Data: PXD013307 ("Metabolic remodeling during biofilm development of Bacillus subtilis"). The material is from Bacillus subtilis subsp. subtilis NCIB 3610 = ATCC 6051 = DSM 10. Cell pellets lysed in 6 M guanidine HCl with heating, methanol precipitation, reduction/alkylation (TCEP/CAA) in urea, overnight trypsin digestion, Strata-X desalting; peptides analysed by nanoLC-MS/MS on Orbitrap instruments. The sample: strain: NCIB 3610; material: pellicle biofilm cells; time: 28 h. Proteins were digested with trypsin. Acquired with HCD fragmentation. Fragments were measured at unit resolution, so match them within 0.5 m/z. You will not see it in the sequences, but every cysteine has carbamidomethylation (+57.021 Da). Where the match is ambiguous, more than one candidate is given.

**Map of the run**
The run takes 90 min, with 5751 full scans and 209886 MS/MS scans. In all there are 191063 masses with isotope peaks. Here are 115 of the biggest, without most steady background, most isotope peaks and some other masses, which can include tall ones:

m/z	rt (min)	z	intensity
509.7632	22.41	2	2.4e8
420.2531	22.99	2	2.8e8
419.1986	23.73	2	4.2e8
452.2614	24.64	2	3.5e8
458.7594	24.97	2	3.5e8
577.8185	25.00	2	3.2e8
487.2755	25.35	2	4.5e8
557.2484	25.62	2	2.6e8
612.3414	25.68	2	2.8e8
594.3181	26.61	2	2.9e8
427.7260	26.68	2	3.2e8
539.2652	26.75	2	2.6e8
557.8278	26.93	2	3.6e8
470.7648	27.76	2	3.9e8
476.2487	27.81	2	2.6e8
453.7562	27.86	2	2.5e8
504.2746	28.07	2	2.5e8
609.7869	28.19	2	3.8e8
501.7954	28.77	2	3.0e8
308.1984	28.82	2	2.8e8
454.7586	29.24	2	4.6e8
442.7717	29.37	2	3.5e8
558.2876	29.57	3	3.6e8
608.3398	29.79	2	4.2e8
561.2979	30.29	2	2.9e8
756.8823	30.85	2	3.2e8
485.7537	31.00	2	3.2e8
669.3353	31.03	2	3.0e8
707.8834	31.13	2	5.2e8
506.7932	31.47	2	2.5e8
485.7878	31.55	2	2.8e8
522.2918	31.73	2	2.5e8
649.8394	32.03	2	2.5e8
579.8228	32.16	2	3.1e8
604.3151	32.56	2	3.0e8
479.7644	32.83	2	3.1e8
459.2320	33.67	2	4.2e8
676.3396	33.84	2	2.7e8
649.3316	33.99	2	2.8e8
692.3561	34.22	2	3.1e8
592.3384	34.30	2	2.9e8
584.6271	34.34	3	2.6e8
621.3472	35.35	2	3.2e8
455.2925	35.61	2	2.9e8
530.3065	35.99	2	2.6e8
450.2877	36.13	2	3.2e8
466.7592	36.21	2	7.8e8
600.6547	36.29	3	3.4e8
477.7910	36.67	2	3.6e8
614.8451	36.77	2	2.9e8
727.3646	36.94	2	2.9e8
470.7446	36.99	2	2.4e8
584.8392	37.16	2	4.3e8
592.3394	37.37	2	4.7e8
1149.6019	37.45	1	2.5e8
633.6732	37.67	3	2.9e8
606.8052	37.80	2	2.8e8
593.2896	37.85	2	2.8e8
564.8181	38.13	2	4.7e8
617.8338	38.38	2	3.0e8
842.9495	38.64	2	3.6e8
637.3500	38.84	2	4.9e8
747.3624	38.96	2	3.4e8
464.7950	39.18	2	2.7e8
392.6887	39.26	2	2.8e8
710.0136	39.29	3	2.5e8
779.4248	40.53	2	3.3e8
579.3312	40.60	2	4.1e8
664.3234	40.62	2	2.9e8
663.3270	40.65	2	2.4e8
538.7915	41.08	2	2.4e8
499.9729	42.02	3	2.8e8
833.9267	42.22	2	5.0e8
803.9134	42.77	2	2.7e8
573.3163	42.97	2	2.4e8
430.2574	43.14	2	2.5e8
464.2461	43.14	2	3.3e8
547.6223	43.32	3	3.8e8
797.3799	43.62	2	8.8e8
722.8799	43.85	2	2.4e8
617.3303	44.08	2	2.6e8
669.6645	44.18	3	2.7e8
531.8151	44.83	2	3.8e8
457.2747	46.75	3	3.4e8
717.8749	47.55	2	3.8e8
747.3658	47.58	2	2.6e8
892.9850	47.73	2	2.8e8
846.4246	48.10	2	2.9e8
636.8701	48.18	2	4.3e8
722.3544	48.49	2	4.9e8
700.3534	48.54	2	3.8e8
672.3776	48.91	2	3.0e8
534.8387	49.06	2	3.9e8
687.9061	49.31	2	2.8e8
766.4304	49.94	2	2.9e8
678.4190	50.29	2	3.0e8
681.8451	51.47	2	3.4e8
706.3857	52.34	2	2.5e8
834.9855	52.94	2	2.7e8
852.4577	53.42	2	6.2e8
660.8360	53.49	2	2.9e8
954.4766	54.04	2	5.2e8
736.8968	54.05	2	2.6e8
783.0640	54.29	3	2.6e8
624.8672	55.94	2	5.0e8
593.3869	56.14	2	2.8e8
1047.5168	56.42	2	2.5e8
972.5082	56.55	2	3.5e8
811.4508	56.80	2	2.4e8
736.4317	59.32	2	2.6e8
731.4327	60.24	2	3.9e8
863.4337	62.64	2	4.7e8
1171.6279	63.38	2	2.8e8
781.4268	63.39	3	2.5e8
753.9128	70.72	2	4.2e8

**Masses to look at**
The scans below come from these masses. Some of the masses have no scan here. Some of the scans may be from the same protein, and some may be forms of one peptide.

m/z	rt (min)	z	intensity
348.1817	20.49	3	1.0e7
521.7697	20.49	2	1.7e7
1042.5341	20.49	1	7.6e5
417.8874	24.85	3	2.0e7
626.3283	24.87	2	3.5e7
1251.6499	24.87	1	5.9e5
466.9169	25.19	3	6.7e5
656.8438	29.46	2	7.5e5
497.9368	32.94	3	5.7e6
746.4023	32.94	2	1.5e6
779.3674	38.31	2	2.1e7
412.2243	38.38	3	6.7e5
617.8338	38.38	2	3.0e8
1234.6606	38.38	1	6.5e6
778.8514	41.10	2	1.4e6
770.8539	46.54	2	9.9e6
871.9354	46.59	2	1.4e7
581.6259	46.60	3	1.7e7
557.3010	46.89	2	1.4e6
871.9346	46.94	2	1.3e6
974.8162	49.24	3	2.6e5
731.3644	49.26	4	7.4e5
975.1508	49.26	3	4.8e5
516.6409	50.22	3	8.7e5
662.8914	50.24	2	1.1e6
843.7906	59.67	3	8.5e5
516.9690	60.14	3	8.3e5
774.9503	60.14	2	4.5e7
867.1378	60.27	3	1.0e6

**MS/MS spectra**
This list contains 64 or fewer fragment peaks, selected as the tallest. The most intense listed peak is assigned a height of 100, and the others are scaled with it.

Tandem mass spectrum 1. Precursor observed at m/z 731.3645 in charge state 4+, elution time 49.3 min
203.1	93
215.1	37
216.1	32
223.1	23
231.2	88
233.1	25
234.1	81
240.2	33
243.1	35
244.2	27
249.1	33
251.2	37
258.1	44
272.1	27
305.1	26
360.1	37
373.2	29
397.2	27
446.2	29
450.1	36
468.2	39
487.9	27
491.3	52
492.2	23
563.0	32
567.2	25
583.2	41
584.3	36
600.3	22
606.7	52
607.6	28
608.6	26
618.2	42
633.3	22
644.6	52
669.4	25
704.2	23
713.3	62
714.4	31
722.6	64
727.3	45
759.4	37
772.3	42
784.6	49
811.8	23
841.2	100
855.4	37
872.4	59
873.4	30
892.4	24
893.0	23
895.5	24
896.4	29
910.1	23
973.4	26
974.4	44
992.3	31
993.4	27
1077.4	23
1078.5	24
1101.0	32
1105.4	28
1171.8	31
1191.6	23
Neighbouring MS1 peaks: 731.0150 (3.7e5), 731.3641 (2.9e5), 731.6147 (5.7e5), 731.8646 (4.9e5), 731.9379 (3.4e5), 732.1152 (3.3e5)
Matched peaks:
mz,ion
234.1,y2+ +SK
305.1,y3+ +A
491.3,y4+ +W
784.6,y13++
841.2,y14++ +L
644.6,y16+++ +LH
855.4,y21+++
231.2,b2+ +TE
360.1,b3+ +E
992.3,b8+
1105.4,b9+ +L
811.8,b20+++
203.1,a2+
1077.4,a9+ or b18-NH3++
492.2,y4+ isotope
Ranking:
1. TEEFQKNDLHLLESDRTLFDWASK - 90%

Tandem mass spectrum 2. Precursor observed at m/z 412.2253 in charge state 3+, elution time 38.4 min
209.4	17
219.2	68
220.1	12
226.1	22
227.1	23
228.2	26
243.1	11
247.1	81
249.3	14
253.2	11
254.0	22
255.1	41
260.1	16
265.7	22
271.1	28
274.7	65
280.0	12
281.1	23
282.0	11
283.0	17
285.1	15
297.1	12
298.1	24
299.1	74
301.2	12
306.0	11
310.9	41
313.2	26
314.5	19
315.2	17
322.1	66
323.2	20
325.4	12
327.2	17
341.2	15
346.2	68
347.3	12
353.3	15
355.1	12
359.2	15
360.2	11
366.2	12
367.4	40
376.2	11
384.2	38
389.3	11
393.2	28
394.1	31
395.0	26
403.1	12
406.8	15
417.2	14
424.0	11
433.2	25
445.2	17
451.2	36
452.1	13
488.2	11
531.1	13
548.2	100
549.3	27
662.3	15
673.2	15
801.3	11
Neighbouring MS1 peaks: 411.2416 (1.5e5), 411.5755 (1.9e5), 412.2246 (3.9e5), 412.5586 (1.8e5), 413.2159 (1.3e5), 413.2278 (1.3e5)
Matched peaks:
mz,ion
322.1,y2+ +FR
451.2,y3+ +E
548.2,y4+ +P
274.7,y4++
662.3,y5+ +N
247.1,b2+ +FV
346.2,b3+ +V
219.2,a2+
445.2,b4+ or y7++
452.1,y3+ isotope
549.3,y4+ isotope
Ranking:
1. FVVVQNPEFR - 99%

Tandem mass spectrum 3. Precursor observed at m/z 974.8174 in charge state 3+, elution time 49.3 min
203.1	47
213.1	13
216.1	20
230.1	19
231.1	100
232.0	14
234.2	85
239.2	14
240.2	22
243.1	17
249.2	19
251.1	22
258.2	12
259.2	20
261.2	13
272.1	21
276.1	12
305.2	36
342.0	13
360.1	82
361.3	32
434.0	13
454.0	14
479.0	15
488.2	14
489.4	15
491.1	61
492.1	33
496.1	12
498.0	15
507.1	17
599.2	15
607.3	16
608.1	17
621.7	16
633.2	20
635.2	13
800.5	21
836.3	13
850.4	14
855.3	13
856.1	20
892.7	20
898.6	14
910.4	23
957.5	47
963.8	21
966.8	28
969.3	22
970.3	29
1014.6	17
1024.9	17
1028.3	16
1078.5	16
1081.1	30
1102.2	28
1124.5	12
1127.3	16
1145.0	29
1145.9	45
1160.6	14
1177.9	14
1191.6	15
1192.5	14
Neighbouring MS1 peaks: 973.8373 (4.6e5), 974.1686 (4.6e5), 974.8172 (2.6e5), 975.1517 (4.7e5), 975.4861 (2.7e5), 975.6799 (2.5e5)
Same neutral mass as scan 1, at another charge and at about the same time. Recurring here: that scan's b2+, b3+, y2+, y3+ and y4+.
Matched peaks:
mz,ion
234.2,y2+ +SK
305.2,y3+ +A
491.1,y4+ +W
231.1,b2+ +TE
360.1,b3+ +E
507.1,b4+ +F
635.2,b5+ +Q
216.1,y2-H2O+
203.1,a2+
Ranking:
1. TEEFQKNDLHLLESDRTLFDWASK - 90%

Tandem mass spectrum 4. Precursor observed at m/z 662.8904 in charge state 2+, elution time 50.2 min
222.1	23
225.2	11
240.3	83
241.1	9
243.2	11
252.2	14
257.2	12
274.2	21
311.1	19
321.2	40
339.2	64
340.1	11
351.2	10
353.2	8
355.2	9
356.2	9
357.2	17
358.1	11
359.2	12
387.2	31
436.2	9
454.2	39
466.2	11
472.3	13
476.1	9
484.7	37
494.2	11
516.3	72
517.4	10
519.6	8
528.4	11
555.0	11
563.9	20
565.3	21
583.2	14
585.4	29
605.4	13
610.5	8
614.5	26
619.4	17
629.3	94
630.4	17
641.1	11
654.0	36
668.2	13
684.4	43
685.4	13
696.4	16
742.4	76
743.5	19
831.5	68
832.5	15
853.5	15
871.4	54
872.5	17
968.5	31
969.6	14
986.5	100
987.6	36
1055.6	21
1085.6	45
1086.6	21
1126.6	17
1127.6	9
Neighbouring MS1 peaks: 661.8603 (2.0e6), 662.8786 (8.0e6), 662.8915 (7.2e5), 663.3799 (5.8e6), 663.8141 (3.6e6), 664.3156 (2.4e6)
Matched peaks:
mz,ion
359.2,y3+ +LAR
472.3,y4+ +I
585.4,y5+ +L
684.4,y6+ +V
831.5,y7+ +F
968.5,y8+ +H
484.7,y8++
1055.6,y9+ +S
528.4,y9++
1126.6,y10+ +A
563.9,y10++
614.5,y11++ +T
357.2,b4+
494.2,b5+ +H
321.2,b6++ +F
853.5,b8+ +VL
454.2,y4-H2O+
339.2,b4-H2O+
476.1,b5-H2O+
466.2,a5+
654.0,p-H2O++
685.4,y6+ isotope
832.5,y7+ isotope
969.6,y8+ isotope
1127.6,y10+ isotope
Ranking:
1. PTASHFVLILAR - 99%

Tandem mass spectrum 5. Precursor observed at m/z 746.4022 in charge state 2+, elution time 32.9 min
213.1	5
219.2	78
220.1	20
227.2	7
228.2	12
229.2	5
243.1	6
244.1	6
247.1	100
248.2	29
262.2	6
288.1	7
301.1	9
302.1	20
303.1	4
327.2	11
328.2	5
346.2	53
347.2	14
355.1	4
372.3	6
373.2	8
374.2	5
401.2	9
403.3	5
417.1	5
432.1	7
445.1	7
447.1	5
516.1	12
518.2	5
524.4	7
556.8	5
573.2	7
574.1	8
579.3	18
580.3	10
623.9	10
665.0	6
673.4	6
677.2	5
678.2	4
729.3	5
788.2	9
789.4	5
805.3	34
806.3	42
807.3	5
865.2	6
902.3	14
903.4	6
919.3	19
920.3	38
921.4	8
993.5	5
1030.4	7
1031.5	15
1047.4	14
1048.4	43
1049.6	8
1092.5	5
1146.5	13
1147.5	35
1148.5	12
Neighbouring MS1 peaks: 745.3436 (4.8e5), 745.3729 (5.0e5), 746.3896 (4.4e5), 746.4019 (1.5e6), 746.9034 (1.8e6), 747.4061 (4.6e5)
Relative to scan 2, this peptide measures about 257.14 Da heavier. Shared peaks include that scan's b2+ and b3+. Shifted by that mass, divided by the ion's charge: scan 2's y2+ to 579.3 (y4+ here), y4+ to 805.3 (y6+ here), y4++ to 403.3 (y6++ here), y5+ to 919.3 (y7+ here).
Matched peaks:
mz,ion
432.1,y3+ +REK
579.3,y4+ +F
805.3,y6+ +PE
403.3,y6++
919.3,y7+ +N
1047.4,y8+ +Q
524.4,y8++
1146.5,y9+ +V
574.1,y9++
247.1,b2+ +FV
346.2,b3+ +V
445.1,b4+ +V
573.2,b5+ +Q
788.2,y6-NH3+
902.3,y7-NH3+
1030.4,y8-NH3+
219.2,a2+
417.1,a4+
789.4,y6-NH3+ isotope
903.4,y7-NH3+ isotope
Ranking:
1. FVVVQNPEFREK - 99%

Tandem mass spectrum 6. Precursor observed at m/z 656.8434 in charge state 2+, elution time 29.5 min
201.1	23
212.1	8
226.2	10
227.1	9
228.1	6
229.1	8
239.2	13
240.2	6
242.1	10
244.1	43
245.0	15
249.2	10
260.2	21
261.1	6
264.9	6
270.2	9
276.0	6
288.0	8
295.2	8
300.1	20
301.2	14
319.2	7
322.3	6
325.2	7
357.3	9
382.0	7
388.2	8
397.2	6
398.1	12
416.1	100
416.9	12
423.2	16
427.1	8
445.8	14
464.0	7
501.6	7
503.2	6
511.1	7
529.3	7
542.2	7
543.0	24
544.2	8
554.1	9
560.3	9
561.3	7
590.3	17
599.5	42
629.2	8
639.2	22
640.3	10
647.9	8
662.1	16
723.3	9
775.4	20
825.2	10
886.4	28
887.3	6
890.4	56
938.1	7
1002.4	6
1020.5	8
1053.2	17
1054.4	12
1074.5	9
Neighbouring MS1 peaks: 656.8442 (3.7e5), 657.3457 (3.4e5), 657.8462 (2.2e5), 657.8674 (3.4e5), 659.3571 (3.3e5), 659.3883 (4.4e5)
Matched peaks:
mz,ion
260.2,y2+ +IK
423.2,y3+ +Y
723.3,y6+ +NAD
886.4,y7+ +Y
543.0,y8++ +K[Butyryl]
599.5,y9++ +I
229.1,b2+ +DI
427.1,b3+ +K[Butyryl]
590.3,b4+ +Y
775.4,b6+ +NA
388.2,b6++
890.4,b7+ +D
445.8,b7++
242.1,y2-H2O+
212.1,b2-NH3+
201.1,a2+
647.9,p-H2O++
887.3,y7+ isotope
Ranking:
1. DIK[Butyryl]YNADYIK - 80%
2. none of these - 20%

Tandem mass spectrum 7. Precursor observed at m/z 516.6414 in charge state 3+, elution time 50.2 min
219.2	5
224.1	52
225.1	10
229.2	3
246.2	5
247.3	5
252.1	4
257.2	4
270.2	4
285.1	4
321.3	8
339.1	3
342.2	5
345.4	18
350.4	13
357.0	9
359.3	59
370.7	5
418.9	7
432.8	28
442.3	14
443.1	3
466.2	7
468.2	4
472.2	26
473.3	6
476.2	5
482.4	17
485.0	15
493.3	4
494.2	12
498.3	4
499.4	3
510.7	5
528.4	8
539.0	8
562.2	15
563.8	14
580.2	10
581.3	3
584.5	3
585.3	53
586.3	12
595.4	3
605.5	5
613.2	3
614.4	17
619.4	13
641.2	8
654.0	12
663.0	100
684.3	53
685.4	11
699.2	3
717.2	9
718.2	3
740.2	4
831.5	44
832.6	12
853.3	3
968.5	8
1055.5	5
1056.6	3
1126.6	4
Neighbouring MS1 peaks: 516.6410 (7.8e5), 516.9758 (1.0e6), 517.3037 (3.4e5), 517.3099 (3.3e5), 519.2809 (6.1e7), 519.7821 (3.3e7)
Compared with scan 4, the neutral mass is about 223.14 Da heavier. The two peak together, so the shorter may have broken off the longer in the ion source. Recurring here: that scan's y6+, y7+, y8+, y8++, y9+, y9++, y10+ and y10++. Shifted by that mass, divided by the ion's charge: that scan's b4+ to 580.2 (b6+ here), b5+ to 717.2 (b7+ here), b6++ to 432.8 (b8++ here).
Matched peaks:
mz,ion
246.2,y2+ +AR
472.2,y4+ +IL
585.3,y5+ +L
684.3,y6+ +V
831.5,y7+ +F
968.5,y8+ +H
485.0,y8++
1055.5,y9+ +S
528.4,y9++
1126.6,y10+ +A
563.8,y10++
605.5,y11++ +T[Dehydrated]
654.0,y12++ +P
339.1,b3+ +QLP
493.3,b5+ +T[Dehydrated]A
580.2,b6+ +S
717.2,b7+ +H
359.3,b7++
432.8,b8++ +F
482.4,b9++ +V
595.4,b11++ +LI
342.2,y3-NH3+
224.1,b2-H2O+
562.2,b6-H2O+
699.2,b7-H2O+
350.4,b7-H2O++
473.3,y4+ isotope
581.3,b6+ isotope
586.3,y5+ isotope
685.4,y6+ isotope
718.2,b7+ isotope
832.6,y7+ isotope
1056.6,y9+ isotope
Ranking:
1. QLPT[Dehydrated]ASHFVLILAR - 85%
2. none of these - 15%

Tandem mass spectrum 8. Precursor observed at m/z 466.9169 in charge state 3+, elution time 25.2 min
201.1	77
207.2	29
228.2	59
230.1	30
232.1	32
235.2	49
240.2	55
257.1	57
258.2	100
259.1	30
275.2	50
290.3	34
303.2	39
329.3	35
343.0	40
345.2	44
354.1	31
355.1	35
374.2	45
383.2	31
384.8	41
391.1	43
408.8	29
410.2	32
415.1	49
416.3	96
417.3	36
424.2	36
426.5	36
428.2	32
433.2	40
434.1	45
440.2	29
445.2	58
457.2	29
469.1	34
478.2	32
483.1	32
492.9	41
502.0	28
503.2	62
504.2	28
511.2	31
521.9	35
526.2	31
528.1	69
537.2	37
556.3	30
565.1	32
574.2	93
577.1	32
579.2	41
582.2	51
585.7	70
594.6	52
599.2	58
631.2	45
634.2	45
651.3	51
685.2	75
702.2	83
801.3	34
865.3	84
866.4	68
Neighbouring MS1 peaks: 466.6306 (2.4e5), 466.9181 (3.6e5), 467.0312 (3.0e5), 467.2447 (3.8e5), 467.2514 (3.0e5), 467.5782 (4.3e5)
Matched peaks:
mz,ion
303.2,y2+ +KR
416.3,y3+ +I
579.2,y4+ +Y
383.2,y6++ +AD
440.2,y7++ +N
521.9,y8++ +Y
585.7,y9++ +K
408.8,b10+++
201.1,a2+
329.3,a3+
417.3,y3+ isotope
Ranking:
1. DIKYNADYIKR - 99%

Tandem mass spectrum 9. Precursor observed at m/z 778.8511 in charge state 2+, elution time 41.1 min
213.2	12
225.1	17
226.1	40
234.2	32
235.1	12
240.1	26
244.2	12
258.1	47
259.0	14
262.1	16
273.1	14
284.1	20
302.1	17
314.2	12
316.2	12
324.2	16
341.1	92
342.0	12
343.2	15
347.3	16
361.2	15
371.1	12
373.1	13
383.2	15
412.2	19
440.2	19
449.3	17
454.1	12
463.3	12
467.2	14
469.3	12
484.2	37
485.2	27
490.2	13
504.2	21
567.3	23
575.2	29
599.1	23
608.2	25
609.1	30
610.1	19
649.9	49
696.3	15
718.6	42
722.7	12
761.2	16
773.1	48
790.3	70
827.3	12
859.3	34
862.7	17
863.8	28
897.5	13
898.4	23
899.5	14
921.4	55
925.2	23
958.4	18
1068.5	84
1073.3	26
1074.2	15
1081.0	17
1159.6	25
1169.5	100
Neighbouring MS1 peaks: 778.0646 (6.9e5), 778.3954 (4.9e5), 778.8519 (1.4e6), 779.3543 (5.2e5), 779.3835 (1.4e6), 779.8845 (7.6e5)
Matched peaks:
mz,ion
234.2,y2+ +SK
347.3,y3+ +L
567.3,y5+ +GY
696.3,y6+ +E
859.3,y7+ +Y
958.4,y8+ +V
1073.3,y9+ +D
649.9,y11++ +PQ
484.2,b4+
599.1,b5+ +D
467.2,b4-NH3+
1074.2,y9+ isotope
Ranking:
1. [Gln->pyro-Glu]-QM[Oxidation]PQDVYEGYLSK - 90%

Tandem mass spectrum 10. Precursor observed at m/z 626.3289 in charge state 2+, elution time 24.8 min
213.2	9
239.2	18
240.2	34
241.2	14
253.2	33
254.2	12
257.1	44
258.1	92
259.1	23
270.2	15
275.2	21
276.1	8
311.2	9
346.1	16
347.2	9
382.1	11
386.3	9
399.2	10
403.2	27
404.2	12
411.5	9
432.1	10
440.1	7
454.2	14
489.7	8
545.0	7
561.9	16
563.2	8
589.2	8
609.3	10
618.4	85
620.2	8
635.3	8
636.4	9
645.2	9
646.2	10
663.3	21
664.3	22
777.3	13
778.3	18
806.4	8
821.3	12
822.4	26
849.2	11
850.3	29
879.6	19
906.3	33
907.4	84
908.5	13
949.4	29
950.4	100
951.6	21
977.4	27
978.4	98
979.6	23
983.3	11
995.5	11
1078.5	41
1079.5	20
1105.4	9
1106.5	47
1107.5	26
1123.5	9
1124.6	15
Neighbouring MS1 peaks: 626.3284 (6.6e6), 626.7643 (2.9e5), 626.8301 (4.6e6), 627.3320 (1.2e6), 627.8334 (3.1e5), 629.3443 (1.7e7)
Matched peaks:
mz,ion
275.2,y2+ +QK
346.1,y3+ +A
403.2,y4+ +G
589.2,y5+ +W
270.2,b2+ +LR
399.2,b3+ +E
663.3,b5+ +YT
849.2,b6+ +W
906.3,b7+ +G
977.4,b8+ +A
1105.4,b9+ +Q
257.1,y2-H2O+
253.2,b2-NH3+
382.1,b3-NH3+
645.2,b5-H2O+
646.2,b5-NH3+
635.3,a5+
Ranking:
1. LREYTWGAQK - 99%

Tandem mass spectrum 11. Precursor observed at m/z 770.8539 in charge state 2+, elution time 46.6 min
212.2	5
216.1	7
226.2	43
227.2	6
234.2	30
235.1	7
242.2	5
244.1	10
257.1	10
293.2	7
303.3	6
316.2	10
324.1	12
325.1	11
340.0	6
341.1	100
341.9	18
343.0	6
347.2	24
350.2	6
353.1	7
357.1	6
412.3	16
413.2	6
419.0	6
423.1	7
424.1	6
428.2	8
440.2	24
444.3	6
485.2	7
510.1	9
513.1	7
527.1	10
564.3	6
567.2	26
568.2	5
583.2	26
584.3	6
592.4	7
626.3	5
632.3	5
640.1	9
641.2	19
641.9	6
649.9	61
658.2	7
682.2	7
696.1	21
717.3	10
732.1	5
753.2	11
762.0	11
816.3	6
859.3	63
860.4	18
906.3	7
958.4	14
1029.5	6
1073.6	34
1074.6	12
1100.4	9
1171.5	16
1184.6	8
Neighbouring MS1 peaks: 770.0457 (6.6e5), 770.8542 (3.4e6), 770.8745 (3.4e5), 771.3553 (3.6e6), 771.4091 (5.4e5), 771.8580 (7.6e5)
Relative to scan 9, this peptide measures about 15.99 Da lighter. The peaks in common include scan 9's y2+, y3+, y5+, y6+, y7+, y8+, y9+ and y11++. Shifted by that mass: scan 9's b5+ to 583.2.
Matched peaks:
mz,ion
234.2,y2+ +SK
347.2,y3+ +L
510.1,y4+ +Y
567.2,y5+ +G
696.1,y6+ +E
859.3,y7+ +Y
958.4,y8+ +V
1073.6,y9+ +D
649.9,y11++ +PQ
340.0,b3+ +[Gln->pyro-Glu]-QMP
583.2,b5+ +QD
682.2,b6+ +V
216.1,y2-H2O+
1184.6,y10-NH3+
226.2,b2-NH3+
440.2,a4+
762.0,p-H2O++
568.2,y5+ isotope
584.3,b5+ isotope
860.4,y7+ isotope
1074.6,y9+ isotope
Ranking:
1. [Gln->pyro-Glu]-QMPQDVYEGYLSK - 99%

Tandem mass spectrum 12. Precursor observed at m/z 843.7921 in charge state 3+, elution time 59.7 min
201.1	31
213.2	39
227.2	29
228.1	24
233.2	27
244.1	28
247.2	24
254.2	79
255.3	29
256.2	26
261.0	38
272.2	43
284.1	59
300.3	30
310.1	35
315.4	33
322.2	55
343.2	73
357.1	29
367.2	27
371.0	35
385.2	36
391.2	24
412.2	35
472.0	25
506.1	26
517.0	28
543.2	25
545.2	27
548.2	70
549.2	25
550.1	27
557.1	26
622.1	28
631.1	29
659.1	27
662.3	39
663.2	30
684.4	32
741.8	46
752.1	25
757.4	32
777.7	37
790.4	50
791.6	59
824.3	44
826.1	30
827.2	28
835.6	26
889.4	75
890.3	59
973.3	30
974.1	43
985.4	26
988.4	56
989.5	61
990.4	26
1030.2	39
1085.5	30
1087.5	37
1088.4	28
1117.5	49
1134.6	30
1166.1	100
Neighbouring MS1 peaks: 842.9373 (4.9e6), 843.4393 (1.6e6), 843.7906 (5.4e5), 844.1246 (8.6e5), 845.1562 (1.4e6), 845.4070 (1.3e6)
Against scan 2, this peptide measures about 1294.70 Da heavier. The peaks in common include that scan's y2+, y4+ and y5+.
Matched peaks:
mz,ion
322.2,y2+ +FR
548.2,y4+ +PE
662.3,y5+ +N
790.4,y6+ +Q
889.4,y7+ +V
988.4,y8+ +V
1087.5,y9+ +V
517.0,y12+++ +WKF
973.3,y16++
201.1,b2+ +LS
385.2,b4+ +PS
472.0,b5+ +S
367.2,b4-H2O+
357.1,a4+
549.2,y4+ isotope
1088.4,y9+ isotope
Ranking:
1. LSPSSLGLEPWKFVVVQNPEFR - 99%

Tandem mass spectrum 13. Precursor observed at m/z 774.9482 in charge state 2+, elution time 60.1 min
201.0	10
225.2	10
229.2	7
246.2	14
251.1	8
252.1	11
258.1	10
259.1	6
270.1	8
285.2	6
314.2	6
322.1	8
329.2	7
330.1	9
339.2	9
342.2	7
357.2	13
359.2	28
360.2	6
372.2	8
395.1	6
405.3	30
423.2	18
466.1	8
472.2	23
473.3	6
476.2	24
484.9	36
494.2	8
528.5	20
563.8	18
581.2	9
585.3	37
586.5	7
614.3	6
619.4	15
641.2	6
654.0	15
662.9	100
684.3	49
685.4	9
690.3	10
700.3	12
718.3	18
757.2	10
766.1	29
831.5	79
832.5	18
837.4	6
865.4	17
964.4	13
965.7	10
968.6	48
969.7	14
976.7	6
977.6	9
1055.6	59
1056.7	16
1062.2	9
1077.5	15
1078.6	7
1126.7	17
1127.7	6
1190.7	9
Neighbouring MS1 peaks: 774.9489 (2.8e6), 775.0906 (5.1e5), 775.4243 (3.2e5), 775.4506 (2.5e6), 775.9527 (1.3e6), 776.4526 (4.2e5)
Relative to scan 7, the neutral mass is about 0.98 Da heavier. The peaks in common include that scan's y6+, y7+, y8+, y8++, y9+, y9++, y10+ and y10++.
Matched peaks:
mz,ion
246.2,y2+ +AR
359.2,y3+ +L
472.2,y4+ +I
585.3,y5+ +L
684.3,y6+ +V
831.5,y7+ +F
968.6,y8+ +H
484.9,y8++
1055.6,y9+ +S
528.5,y9++
1126.7,y10+ +A
563.8,y10++
614.3,y11++ +T
662.9,y12++ +P
225.2,b2+ +[Gln->pyro-Glu]-QL
322.1,b3+ +P
423.2,b4+ +T
494.2,b5+ +A
581.2,b6+ +S
718.3,b7+ +H
865.4,b8+ +F
964.4,b9+ +V
1077.5,b10+ +L
1190.7,b11+ +I
229.2,y2-NH3+
342.2,y3-NH3+
654.0,y12-H2O++
405.3,b4-H2O+
476.2,b5-H2O+
700.3,b7-H2O+
395.1,a4+
466.1,a5+
690.3,a7+
837.4,a8+
766.1,p-H2O++
360.2,y3+ isotope
473.3,y4+ isotope
586.5,y5+ isotope
685.4,y6+ isotope
832.5,y7+ isotope
969.7,y8+ isotope
1056.7,y9+ isotope
1078.6,b10+ isotope
1127.7,y10+ isotope
Ranking:
1. [Gln->pyro-Glu]-QLPTASHFVLILAR - 99%

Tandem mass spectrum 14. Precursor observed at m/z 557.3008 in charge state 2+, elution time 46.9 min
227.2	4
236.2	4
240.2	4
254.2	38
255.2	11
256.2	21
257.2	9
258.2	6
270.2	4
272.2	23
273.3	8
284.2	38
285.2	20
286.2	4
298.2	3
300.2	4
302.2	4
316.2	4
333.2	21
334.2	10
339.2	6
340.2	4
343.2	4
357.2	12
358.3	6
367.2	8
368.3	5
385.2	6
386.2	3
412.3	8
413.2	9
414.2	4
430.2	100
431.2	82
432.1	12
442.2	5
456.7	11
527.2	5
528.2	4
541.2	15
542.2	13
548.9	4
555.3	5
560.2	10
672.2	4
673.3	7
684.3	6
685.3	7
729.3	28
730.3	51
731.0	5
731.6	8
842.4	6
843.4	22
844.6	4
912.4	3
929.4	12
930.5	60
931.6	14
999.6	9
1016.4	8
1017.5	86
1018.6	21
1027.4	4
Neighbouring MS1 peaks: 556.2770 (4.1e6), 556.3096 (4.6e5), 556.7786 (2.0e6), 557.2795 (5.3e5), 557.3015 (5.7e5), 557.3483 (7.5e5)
Matched peaks:
mz,ion
333.2,y2+ +WK
430.2,y3+ +P
672.2,y5+ +LE
729.3,y6+ +G
842.4,y7+ +L
929.4,y8+ +S
1016.4,y9+ +S
272.2,b3+ +PSS
385.2,b4+ +L
442.2,b5+ +G
555.3,b6+ +L
684.3,b7+ +E
316.2,y2-NH3+
412.3,y3-H2O+
541.2,y4-H2O+
912.4,y8-NH3+
254.2,b3-H2O+
367.2,b4-H2O+
357.2,a4+
Ranking:
1. PSSLGLEPWK - 99%

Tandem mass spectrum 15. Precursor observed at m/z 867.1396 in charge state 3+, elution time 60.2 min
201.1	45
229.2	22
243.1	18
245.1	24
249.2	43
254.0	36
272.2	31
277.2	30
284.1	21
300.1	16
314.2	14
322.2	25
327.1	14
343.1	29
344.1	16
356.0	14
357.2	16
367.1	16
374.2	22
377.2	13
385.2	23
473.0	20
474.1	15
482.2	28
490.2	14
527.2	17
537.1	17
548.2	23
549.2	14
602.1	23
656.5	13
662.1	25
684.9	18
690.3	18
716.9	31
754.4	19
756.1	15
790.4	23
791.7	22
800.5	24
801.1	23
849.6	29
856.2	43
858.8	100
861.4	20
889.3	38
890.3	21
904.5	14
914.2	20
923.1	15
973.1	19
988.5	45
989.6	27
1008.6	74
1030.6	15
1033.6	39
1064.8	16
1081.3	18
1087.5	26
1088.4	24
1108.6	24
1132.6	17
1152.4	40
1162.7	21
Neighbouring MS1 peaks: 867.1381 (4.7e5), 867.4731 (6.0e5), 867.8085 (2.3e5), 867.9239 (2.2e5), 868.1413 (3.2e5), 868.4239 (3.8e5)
Against scan 12, the neutral mass is about 70.04 Da heavier. The peaks in common include scan 12's b4+, y2+, y4+, y5+, y6+, y7+, y8+ and y9+.
Matched peaks:
mz,ion
322.2,y2+ +FR
548.2,y4+ +PE
662.1,y5+ +N
790.4,y6+ +Q
889.3,y7+ +V
988.5,y8+ +V
1087.5,y9+ +V
716.9,y11++ +K[Butyryl]F
858.8,y13++ +PW
923.1,y14++ +E
1064.8,y17++ +LGL
201.1,b2+ +LS
385.2,b4+ +PS
856.2,b15++
367.1,b4-H2O+
357.2,a4+
861.4,p-H2O+++
890.3,y7+ isotope
989.6,y8+ isotope
Ranking:
1. LSPSSLGLEPWK[Butyryl]FVVVQNPEFR - 70%
2. none of these - 30%

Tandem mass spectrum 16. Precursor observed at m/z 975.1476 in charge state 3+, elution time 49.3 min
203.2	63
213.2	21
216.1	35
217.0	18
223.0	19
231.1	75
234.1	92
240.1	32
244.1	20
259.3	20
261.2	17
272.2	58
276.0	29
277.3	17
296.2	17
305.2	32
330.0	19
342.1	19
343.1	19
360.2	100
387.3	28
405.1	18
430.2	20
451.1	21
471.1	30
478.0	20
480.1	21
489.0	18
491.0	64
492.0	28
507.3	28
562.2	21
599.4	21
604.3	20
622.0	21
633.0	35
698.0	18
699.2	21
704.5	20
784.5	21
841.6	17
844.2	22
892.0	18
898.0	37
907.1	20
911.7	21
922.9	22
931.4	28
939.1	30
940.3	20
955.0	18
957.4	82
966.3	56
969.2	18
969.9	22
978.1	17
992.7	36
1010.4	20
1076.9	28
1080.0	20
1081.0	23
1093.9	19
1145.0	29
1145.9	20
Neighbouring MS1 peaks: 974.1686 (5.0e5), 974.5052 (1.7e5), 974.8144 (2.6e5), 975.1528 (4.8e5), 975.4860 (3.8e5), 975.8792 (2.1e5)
Matched peaks:
mz,ion
234.1,y2+ +SK
305.2,y3+ +A
491.0,y4+ +W
784.5,y13++
966.3,y16++ +LHL
1081.0,y18++ +ND
1145.0,y19++ +K
231.1,b2+ +TE
360.2,b3+ +E
507.3,b4+ +F
622.0,b10++
213.2,b2-H2O+
342.1,b3-H2O+
203.2,a2+
969.2,p-H2O+++
492.0,y4+ isotope
Ranking:
1. TEEFQKNDLHLLESDRTLFDWASK via the M+1 peak - 85%
2. TEEFQKN[Deamidated]DLHLLESDRTLFDWASK - 10%

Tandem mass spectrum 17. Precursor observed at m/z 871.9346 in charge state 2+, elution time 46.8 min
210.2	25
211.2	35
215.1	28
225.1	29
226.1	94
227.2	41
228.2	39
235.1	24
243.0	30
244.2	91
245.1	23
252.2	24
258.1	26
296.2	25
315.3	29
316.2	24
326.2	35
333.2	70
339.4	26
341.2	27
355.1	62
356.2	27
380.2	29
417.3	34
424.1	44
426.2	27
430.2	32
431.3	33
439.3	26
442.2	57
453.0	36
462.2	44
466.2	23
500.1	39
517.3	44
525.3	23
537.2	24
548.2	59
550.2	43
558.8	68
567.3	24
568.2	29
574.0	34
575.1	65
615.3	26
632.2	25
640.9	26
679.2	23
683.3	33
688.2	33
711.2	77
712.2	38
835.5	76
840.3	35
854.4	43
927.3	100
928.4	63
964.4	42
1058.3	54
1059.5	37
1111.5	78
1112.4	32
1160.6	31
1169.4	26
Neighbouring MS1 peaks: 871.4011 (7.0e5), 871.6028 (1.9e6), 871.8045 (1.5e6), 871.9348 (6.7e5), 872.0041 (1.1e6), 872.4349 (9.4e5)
Matched peaks:
mz,ion
333.2,y3+ +TGR
462.2,y4+ +E
575.1,y5+ +L
688.2,y6+ +I
835.5,y7+ +F
964.4,y8+ +E
1111.5,y9+ +F
315.3,b3+ +KVS
430.2,b4+ +D
517.3,b5+ +S
632.2,b6+ +D
215.1,y2-NH3+
210.2,b2-H2O+
211.2,b2-NH3+
615.3,b6-NH3+
1112.4,y9+ isotope
Ranking:
1. KVSDSDFEFILETGR - 99%

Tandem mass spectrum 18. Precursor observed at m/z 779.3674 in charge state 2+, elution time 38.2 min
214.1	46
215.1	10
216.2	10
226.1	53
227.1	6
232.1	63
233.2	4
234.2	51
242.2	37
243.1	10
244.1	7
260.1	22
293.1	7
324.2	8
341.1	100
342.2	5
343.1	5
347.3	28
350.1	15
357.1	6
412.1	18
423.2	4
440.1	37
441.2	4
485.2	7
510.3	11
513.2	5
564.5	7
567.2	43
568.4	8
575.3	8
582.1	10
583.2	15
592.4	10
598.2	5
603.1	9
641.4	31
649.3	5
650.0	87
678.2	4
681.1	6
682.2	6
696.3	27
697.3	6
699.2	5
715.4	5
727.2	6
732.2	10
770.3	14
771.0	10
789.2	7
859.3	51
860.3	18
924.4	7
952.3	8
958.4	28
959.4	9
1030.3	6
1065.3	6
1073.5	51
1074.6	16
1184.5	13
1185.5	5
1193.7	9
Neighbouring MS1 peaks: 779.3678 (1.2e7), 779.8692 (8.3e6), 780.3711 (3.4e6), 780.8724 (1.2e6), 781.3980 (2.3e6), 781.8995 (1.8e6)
Relative to scan 11, this peptide measures about 17.03 Da heavier. Shared peaks include scan 11's y3+, y4+, y5+, y6+, y7+, y8+, y9+ and y11++. Shifted by that mass: scan 11's b3+ to 357.1, b6+ to 699.2.
Matched peaks:
mz,ion
234.2,y2+ +SK
347.3,y3+ +L
510.3,y4+ +Y
567.2,y5+ +G
696.3,y6+ +E
859.3,y7+ +Y
958.4,y8+ +V
1073.5,y9+ +D
650.0,y11++ +PQ
715.4,y12++ +M
260.1,b2+ +QM
357.1,b3+ +P
485.2,b4+ +Q
699.2,b6+ +DV
678.2,y6-H2O+
1184.5,y10-NH3+
592.4,y10-H2O++
242.2,b2-H2O+
582.1,b5-H2O+
583.2,b5-NH3+
1030.3,b9-H2O+
232.1,a2+
770.3,p-H2O++
568.4,y5+ isotope
697.3,y6+ isotope
860.3,y7+ isotope
959.4,y8+ isotope
1074.6,y9+ isotope
1185.5,y10-NH3+ isotope
Ranking:
1. QMPQDVYEGYLSK - 99%

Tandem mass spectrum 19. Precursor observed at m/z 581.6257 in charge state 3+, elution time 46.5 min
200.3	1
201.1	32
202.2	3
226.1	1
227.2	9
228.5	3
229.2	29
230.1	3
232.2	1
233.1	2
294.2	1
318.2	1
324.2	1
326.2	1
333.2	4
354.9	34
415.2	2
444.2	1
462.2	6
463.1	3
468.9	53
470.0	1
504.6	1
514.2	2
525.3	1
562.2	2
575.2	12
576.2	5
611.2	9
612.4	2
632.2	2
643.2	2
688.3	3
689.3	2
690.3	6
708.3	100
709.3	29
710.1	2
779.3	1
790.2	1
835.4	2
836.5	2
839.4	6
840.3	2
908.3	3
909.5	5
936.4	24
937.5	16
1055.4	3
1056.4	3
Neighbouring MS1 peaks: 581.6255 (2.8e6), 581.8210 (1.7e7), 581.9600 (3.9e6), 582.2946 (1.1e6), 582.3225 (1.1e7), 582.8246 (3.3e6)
Same neutral mass as scan 17, in a different charge state and at about the same time. Recurring here: that scan's b6+, y3+, y4+, y5+, y6+ and y7+.
Matched peaks:
mz,ion
333.2,y3+ +TGR
462.2,y4+ +E
575.2,y5+ +L
688.3,y6+ +I
835.4,y7+ +F
632.2,b6+
779.3,b7+ +F
908.3,b8+ +E
1055.4,b9+ +F
576.2,y5+ isotope
689.3,y6+ isotope
Ranking:
1. KVSDSDFEFILETGR - 90%

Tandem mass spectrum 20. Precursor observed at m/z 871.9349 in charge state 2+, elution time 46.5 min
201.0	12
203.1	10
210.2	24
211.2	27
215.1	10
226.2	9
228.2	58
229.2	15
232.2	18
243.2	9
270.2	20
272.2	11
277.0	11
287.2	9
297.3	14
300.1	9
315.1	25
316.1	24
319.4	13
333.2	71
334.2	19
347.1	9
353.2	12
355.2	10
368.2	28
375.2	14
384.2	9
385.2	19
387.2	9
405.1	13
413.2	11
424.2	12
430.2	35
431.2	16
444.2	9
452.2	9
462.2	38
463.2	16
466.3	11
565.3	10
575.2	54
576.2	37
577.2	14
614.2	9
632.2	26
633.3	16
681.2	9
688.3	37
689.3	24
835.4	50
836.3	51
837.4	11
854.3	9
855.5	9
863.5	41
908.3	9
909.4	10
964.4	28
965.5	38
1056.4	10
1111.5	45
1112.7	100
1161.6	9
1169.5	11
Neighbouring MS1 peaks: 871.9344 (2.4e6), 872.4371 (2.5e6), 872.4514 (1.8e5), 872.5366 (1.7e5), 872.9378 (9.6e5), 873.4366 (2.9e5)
The same neutral mass as scan 19, in a different charge state and at about the same time. Shared peaks include scan 19's b6+, b8+, y3+, y4+, y5+, y6+ and y7+.
Matched peaks:
mz,ion
232.2,y2+ +GR
333.2,y3+ +T
462.2,y4+ +E
575.2,y5+ +L
688.3,y6+ +I
835.4,y7+ +F
964.4,y8+ +E
1111.5,y9+ +F
228.2,b2+ +KV
315.1,b3+ +S
430.2,b4+ +D
632.2,b6+ +SD
908.3,b8+ +FE
215.1,y2-NH3+
444.2,y4-H2O+
210.2,b2-H2O+
211.2,b2-NH3+
297.3,b3-H2O+
413.2,b4-NH3+
614.2,b6-H2O+
287.2,a3+
Ranking:
1. KVSDSDFEFILETGR - 99%

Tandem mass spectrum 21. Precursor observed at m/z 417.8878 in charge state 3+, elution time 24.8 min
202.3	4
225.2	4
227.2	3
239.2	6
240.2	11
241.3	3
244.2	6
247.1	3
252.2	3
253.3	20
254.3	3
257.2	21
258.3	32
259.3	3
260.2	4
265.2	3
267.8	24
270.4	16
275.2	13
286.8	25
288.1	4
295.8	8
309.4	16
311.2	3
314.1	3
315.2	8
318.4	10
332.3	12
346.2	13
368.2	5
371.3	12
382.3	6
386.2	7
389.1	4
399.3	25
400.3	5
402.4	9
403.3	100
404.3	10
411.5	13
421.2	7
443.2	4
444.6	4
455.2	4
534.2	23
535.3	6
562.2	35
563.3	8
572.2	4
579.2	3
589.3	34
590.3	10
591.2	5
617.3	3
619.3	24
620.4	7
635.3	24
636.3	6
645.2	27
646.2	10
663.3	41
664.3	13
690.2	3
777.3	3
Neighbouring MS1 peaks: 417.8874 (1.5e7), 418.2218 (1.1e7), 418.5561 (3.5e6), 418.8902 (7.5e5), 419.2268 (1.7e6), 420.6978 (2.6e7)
The same neutral mass as scan 10, at another charge and at about the same time. The peaks in common include scan 10's b3+, b5+, y2+, y3+, y4+ and y5+.
Matched peaks:
mz,ion
275.2,y2+ +QK
346.2,y3+ +A
403.3,y4+ +G
589.3,y5+ +W
399.3,b3+ +LRE
562.2,b4+ +Y
663.3,b5+ +T
332.3,b5++
257.2,y2-H2O+
386.2,y4-NH3+
252.2,b2-H2O+
371.3,a3+
400.3,b3+ isotope
404.3,y4+ isotope
563.3,b4+ isotope
590.3,y5+ isotope
664.3,b5+ isotope
Ranking:
1. LREYTWGAQK - 99%

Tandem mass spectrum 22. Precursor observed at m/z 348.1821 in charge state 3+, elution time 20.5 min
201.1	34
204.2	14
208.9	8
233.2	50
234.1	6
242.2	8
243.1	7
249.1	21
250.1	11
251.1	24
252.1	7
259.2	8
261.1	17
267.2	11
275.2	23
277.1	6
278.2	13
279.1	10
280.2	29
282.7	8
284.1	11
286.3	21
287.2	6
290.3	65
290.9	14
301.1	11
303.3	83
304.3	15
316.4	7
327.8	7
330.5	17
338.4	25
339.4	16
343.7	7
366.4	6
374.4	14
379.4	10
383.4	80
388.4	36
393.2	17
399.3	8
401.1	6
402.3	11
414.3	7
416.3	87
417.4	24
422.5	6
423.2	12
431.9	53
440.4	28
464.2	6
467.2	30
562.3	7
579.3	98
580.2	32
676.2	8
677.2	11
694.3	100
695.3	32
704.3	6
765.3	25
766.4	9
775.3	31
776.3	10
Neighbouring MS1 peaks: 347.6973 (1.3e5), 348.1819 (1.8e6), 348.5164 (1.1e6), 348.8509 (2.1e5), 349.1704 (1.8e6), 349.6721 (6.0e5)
Relative to scan 8, the neutral mass is about 356.20 Da lighter. The peaks in common include that scan's y2+, y3+, y4+, y6++ and y7++.
Matched peaks:
mz,ion
303.3,y2+ +KR
416.3,y3+ +I
579.3,y4+ +Y
290.3,y4++
694.3,y5+ +D
765.3,y6+ +A
383.4,y6++
440.4,y7++ +N
278.2,b2+ +YN
464.2,b4+ +AD
562.3,y4-NH3+
417.4,y3+ isotope
580.2,y4+ isotope
695.3,y5+ isotope
766.4,y6+ isotope
Ranking:
1. YNADYIKR - 99%

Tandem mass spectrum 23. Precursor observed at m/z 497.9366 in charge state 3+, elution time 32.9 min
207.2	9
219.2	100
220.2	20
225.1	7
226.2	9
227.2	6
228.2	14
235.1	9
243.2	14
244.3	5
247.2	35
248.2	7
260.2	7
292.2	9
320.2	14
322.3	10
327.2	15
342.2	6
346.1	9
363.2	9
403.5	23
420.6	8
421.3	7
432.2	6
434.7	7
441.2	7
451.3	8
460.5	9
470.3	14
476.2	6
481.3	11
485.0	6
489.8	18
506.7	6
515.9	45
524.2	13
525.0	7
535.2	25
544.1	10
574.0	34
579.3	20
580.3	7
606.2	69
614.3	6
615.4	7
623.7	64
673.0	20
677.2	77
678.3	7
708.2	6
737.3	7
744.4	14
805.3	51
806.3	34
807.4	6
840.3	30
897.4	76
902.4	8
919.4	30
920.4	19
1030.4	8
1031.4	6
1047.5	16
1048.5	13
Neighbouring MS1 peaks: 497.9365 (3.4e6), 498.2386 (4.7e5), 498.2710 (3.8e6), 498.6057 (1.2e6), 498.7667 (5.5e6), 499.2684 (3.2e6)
Same neutral mass as scan 5, at another charge and at about the same time. Shared peaks include that scan's y3+, y4+, y6+, y6++, y7+, y8+, y8++ and y9++.
Matched peaks:
mz,ion
432.2,y3+ +REK
579.3,y4+ +F
708.2,y5+ +E
805.3,y6+ +P
403.5,y6++
919.4,y7+ +N
460.5,y7++
1047.5,y8+ +Q
524.2,y8++
574.0,y9++ +V
623.7,y10++ +V
673.0,y11++ +V
247.2,b2+ +FV
346.1,b3+ +V
902.4,y7-NH3+
451.3,y7-H2O++
1030.4,y8-NH3+
614.3,y10-H2O++
219.2,a2+
580.3,y4+ isotope
806.3,y6+ isotope
920.4,y7+ isotope
1031.4,y8-NH3+ isotope
1048.5,y8+ isotope
Ranking:
1. FVVVQNPEFREK - 99%

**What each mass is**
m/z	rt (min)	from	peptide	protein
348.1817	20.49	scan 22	YNADYIKR	yfkO
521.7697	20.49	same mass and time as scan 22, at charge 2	YNADYIKR	yfkO
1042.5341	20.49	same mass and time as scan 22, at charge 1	YNADYIKR	yfkO
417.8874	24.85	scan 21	LREYTWGAQK	yfkO
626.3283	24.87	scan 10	LREYTWGAQK	yfkO
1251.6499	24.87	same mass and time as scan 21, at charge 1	LREYTWGAQK	yfkO
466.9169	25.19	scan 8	DIKYNADYIKR	yfkO
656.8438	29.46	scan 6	DIK[Butyryl]YNADYIK (uncertain)	yfkO, if the peptide is right
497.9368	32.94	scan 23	FVVVQNPEFREK	yfkO
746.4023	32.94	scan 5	FVVVQNPEFREK	yfkO
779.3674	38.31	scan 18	QMPQDVYEGYLSK	yfkO
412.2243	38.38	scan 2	FVVVQNPEFR	yfkO
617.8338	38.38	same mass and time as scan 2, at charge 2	FVVVQNPEFR	yfkO
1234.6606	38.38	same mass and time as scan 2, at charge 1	FVVVQNPEFR	yfkO
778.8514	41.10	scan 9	[Gln->pyro-Glu]-QM[Oxidation]PQDVYEGYLSK	yfkO
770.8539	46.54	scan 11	[Gln->pyro-Glu]-QMPQDVYEGYLSK	yfkO
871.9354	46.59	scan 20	KVSDSDFEFILETGR	yfkO
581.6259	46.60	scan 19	KVSDSDFEFILETGR	yfkO
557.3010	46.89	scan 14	PSSLGLEPWK	yfkO
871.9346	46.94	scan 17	KVSDSDFEFILETGR	yfkO
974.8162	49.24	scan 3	TEEFQKNDLHLLESDRTLFDWASK	yfkO
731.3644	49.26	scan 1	TEEFQKNDLHLLESDRTLFDWASK	yfkO
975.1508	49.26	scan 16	TEEFQKNDLHLLESDRTLFDWASK via the M+1 peak	yfkO
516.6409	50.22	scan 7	QLPT[Dehydrated]ASHFVLILAR	yfkO
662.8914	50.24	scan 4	PTASHFVLILAR	yfkO
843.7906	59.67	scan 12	LSPSSLGLEPWKFVVVQNPEFR	yfkO
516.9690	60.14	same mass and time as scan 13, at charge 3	[Gln->pyro-Glu]-QLPTASHFVLILAR	yfkO
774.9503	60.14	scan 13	[Gln->pyro-Glu]-QLPTASHFVLILAR	yfkO
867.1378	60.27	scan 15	LSPSSLGLEPWK[Butyryl]FVVVQNPEFR (uncertain)	yfkO, if the peptide is right

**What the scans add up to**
- Scans 1, 2, 3, 4, 5, 7, 8, 9, 10, 11, 12, 13, 14, 16, 17, 18, 19, 20, 21, 22 and 23: 12 peptides of Putative NAD(P)H nitroreductase YfkO (yfkO, O34475). These scans cover residues 26-88, 92-102 and 109-145 of its 221 residues. Scans 6 and 15 may belong here too.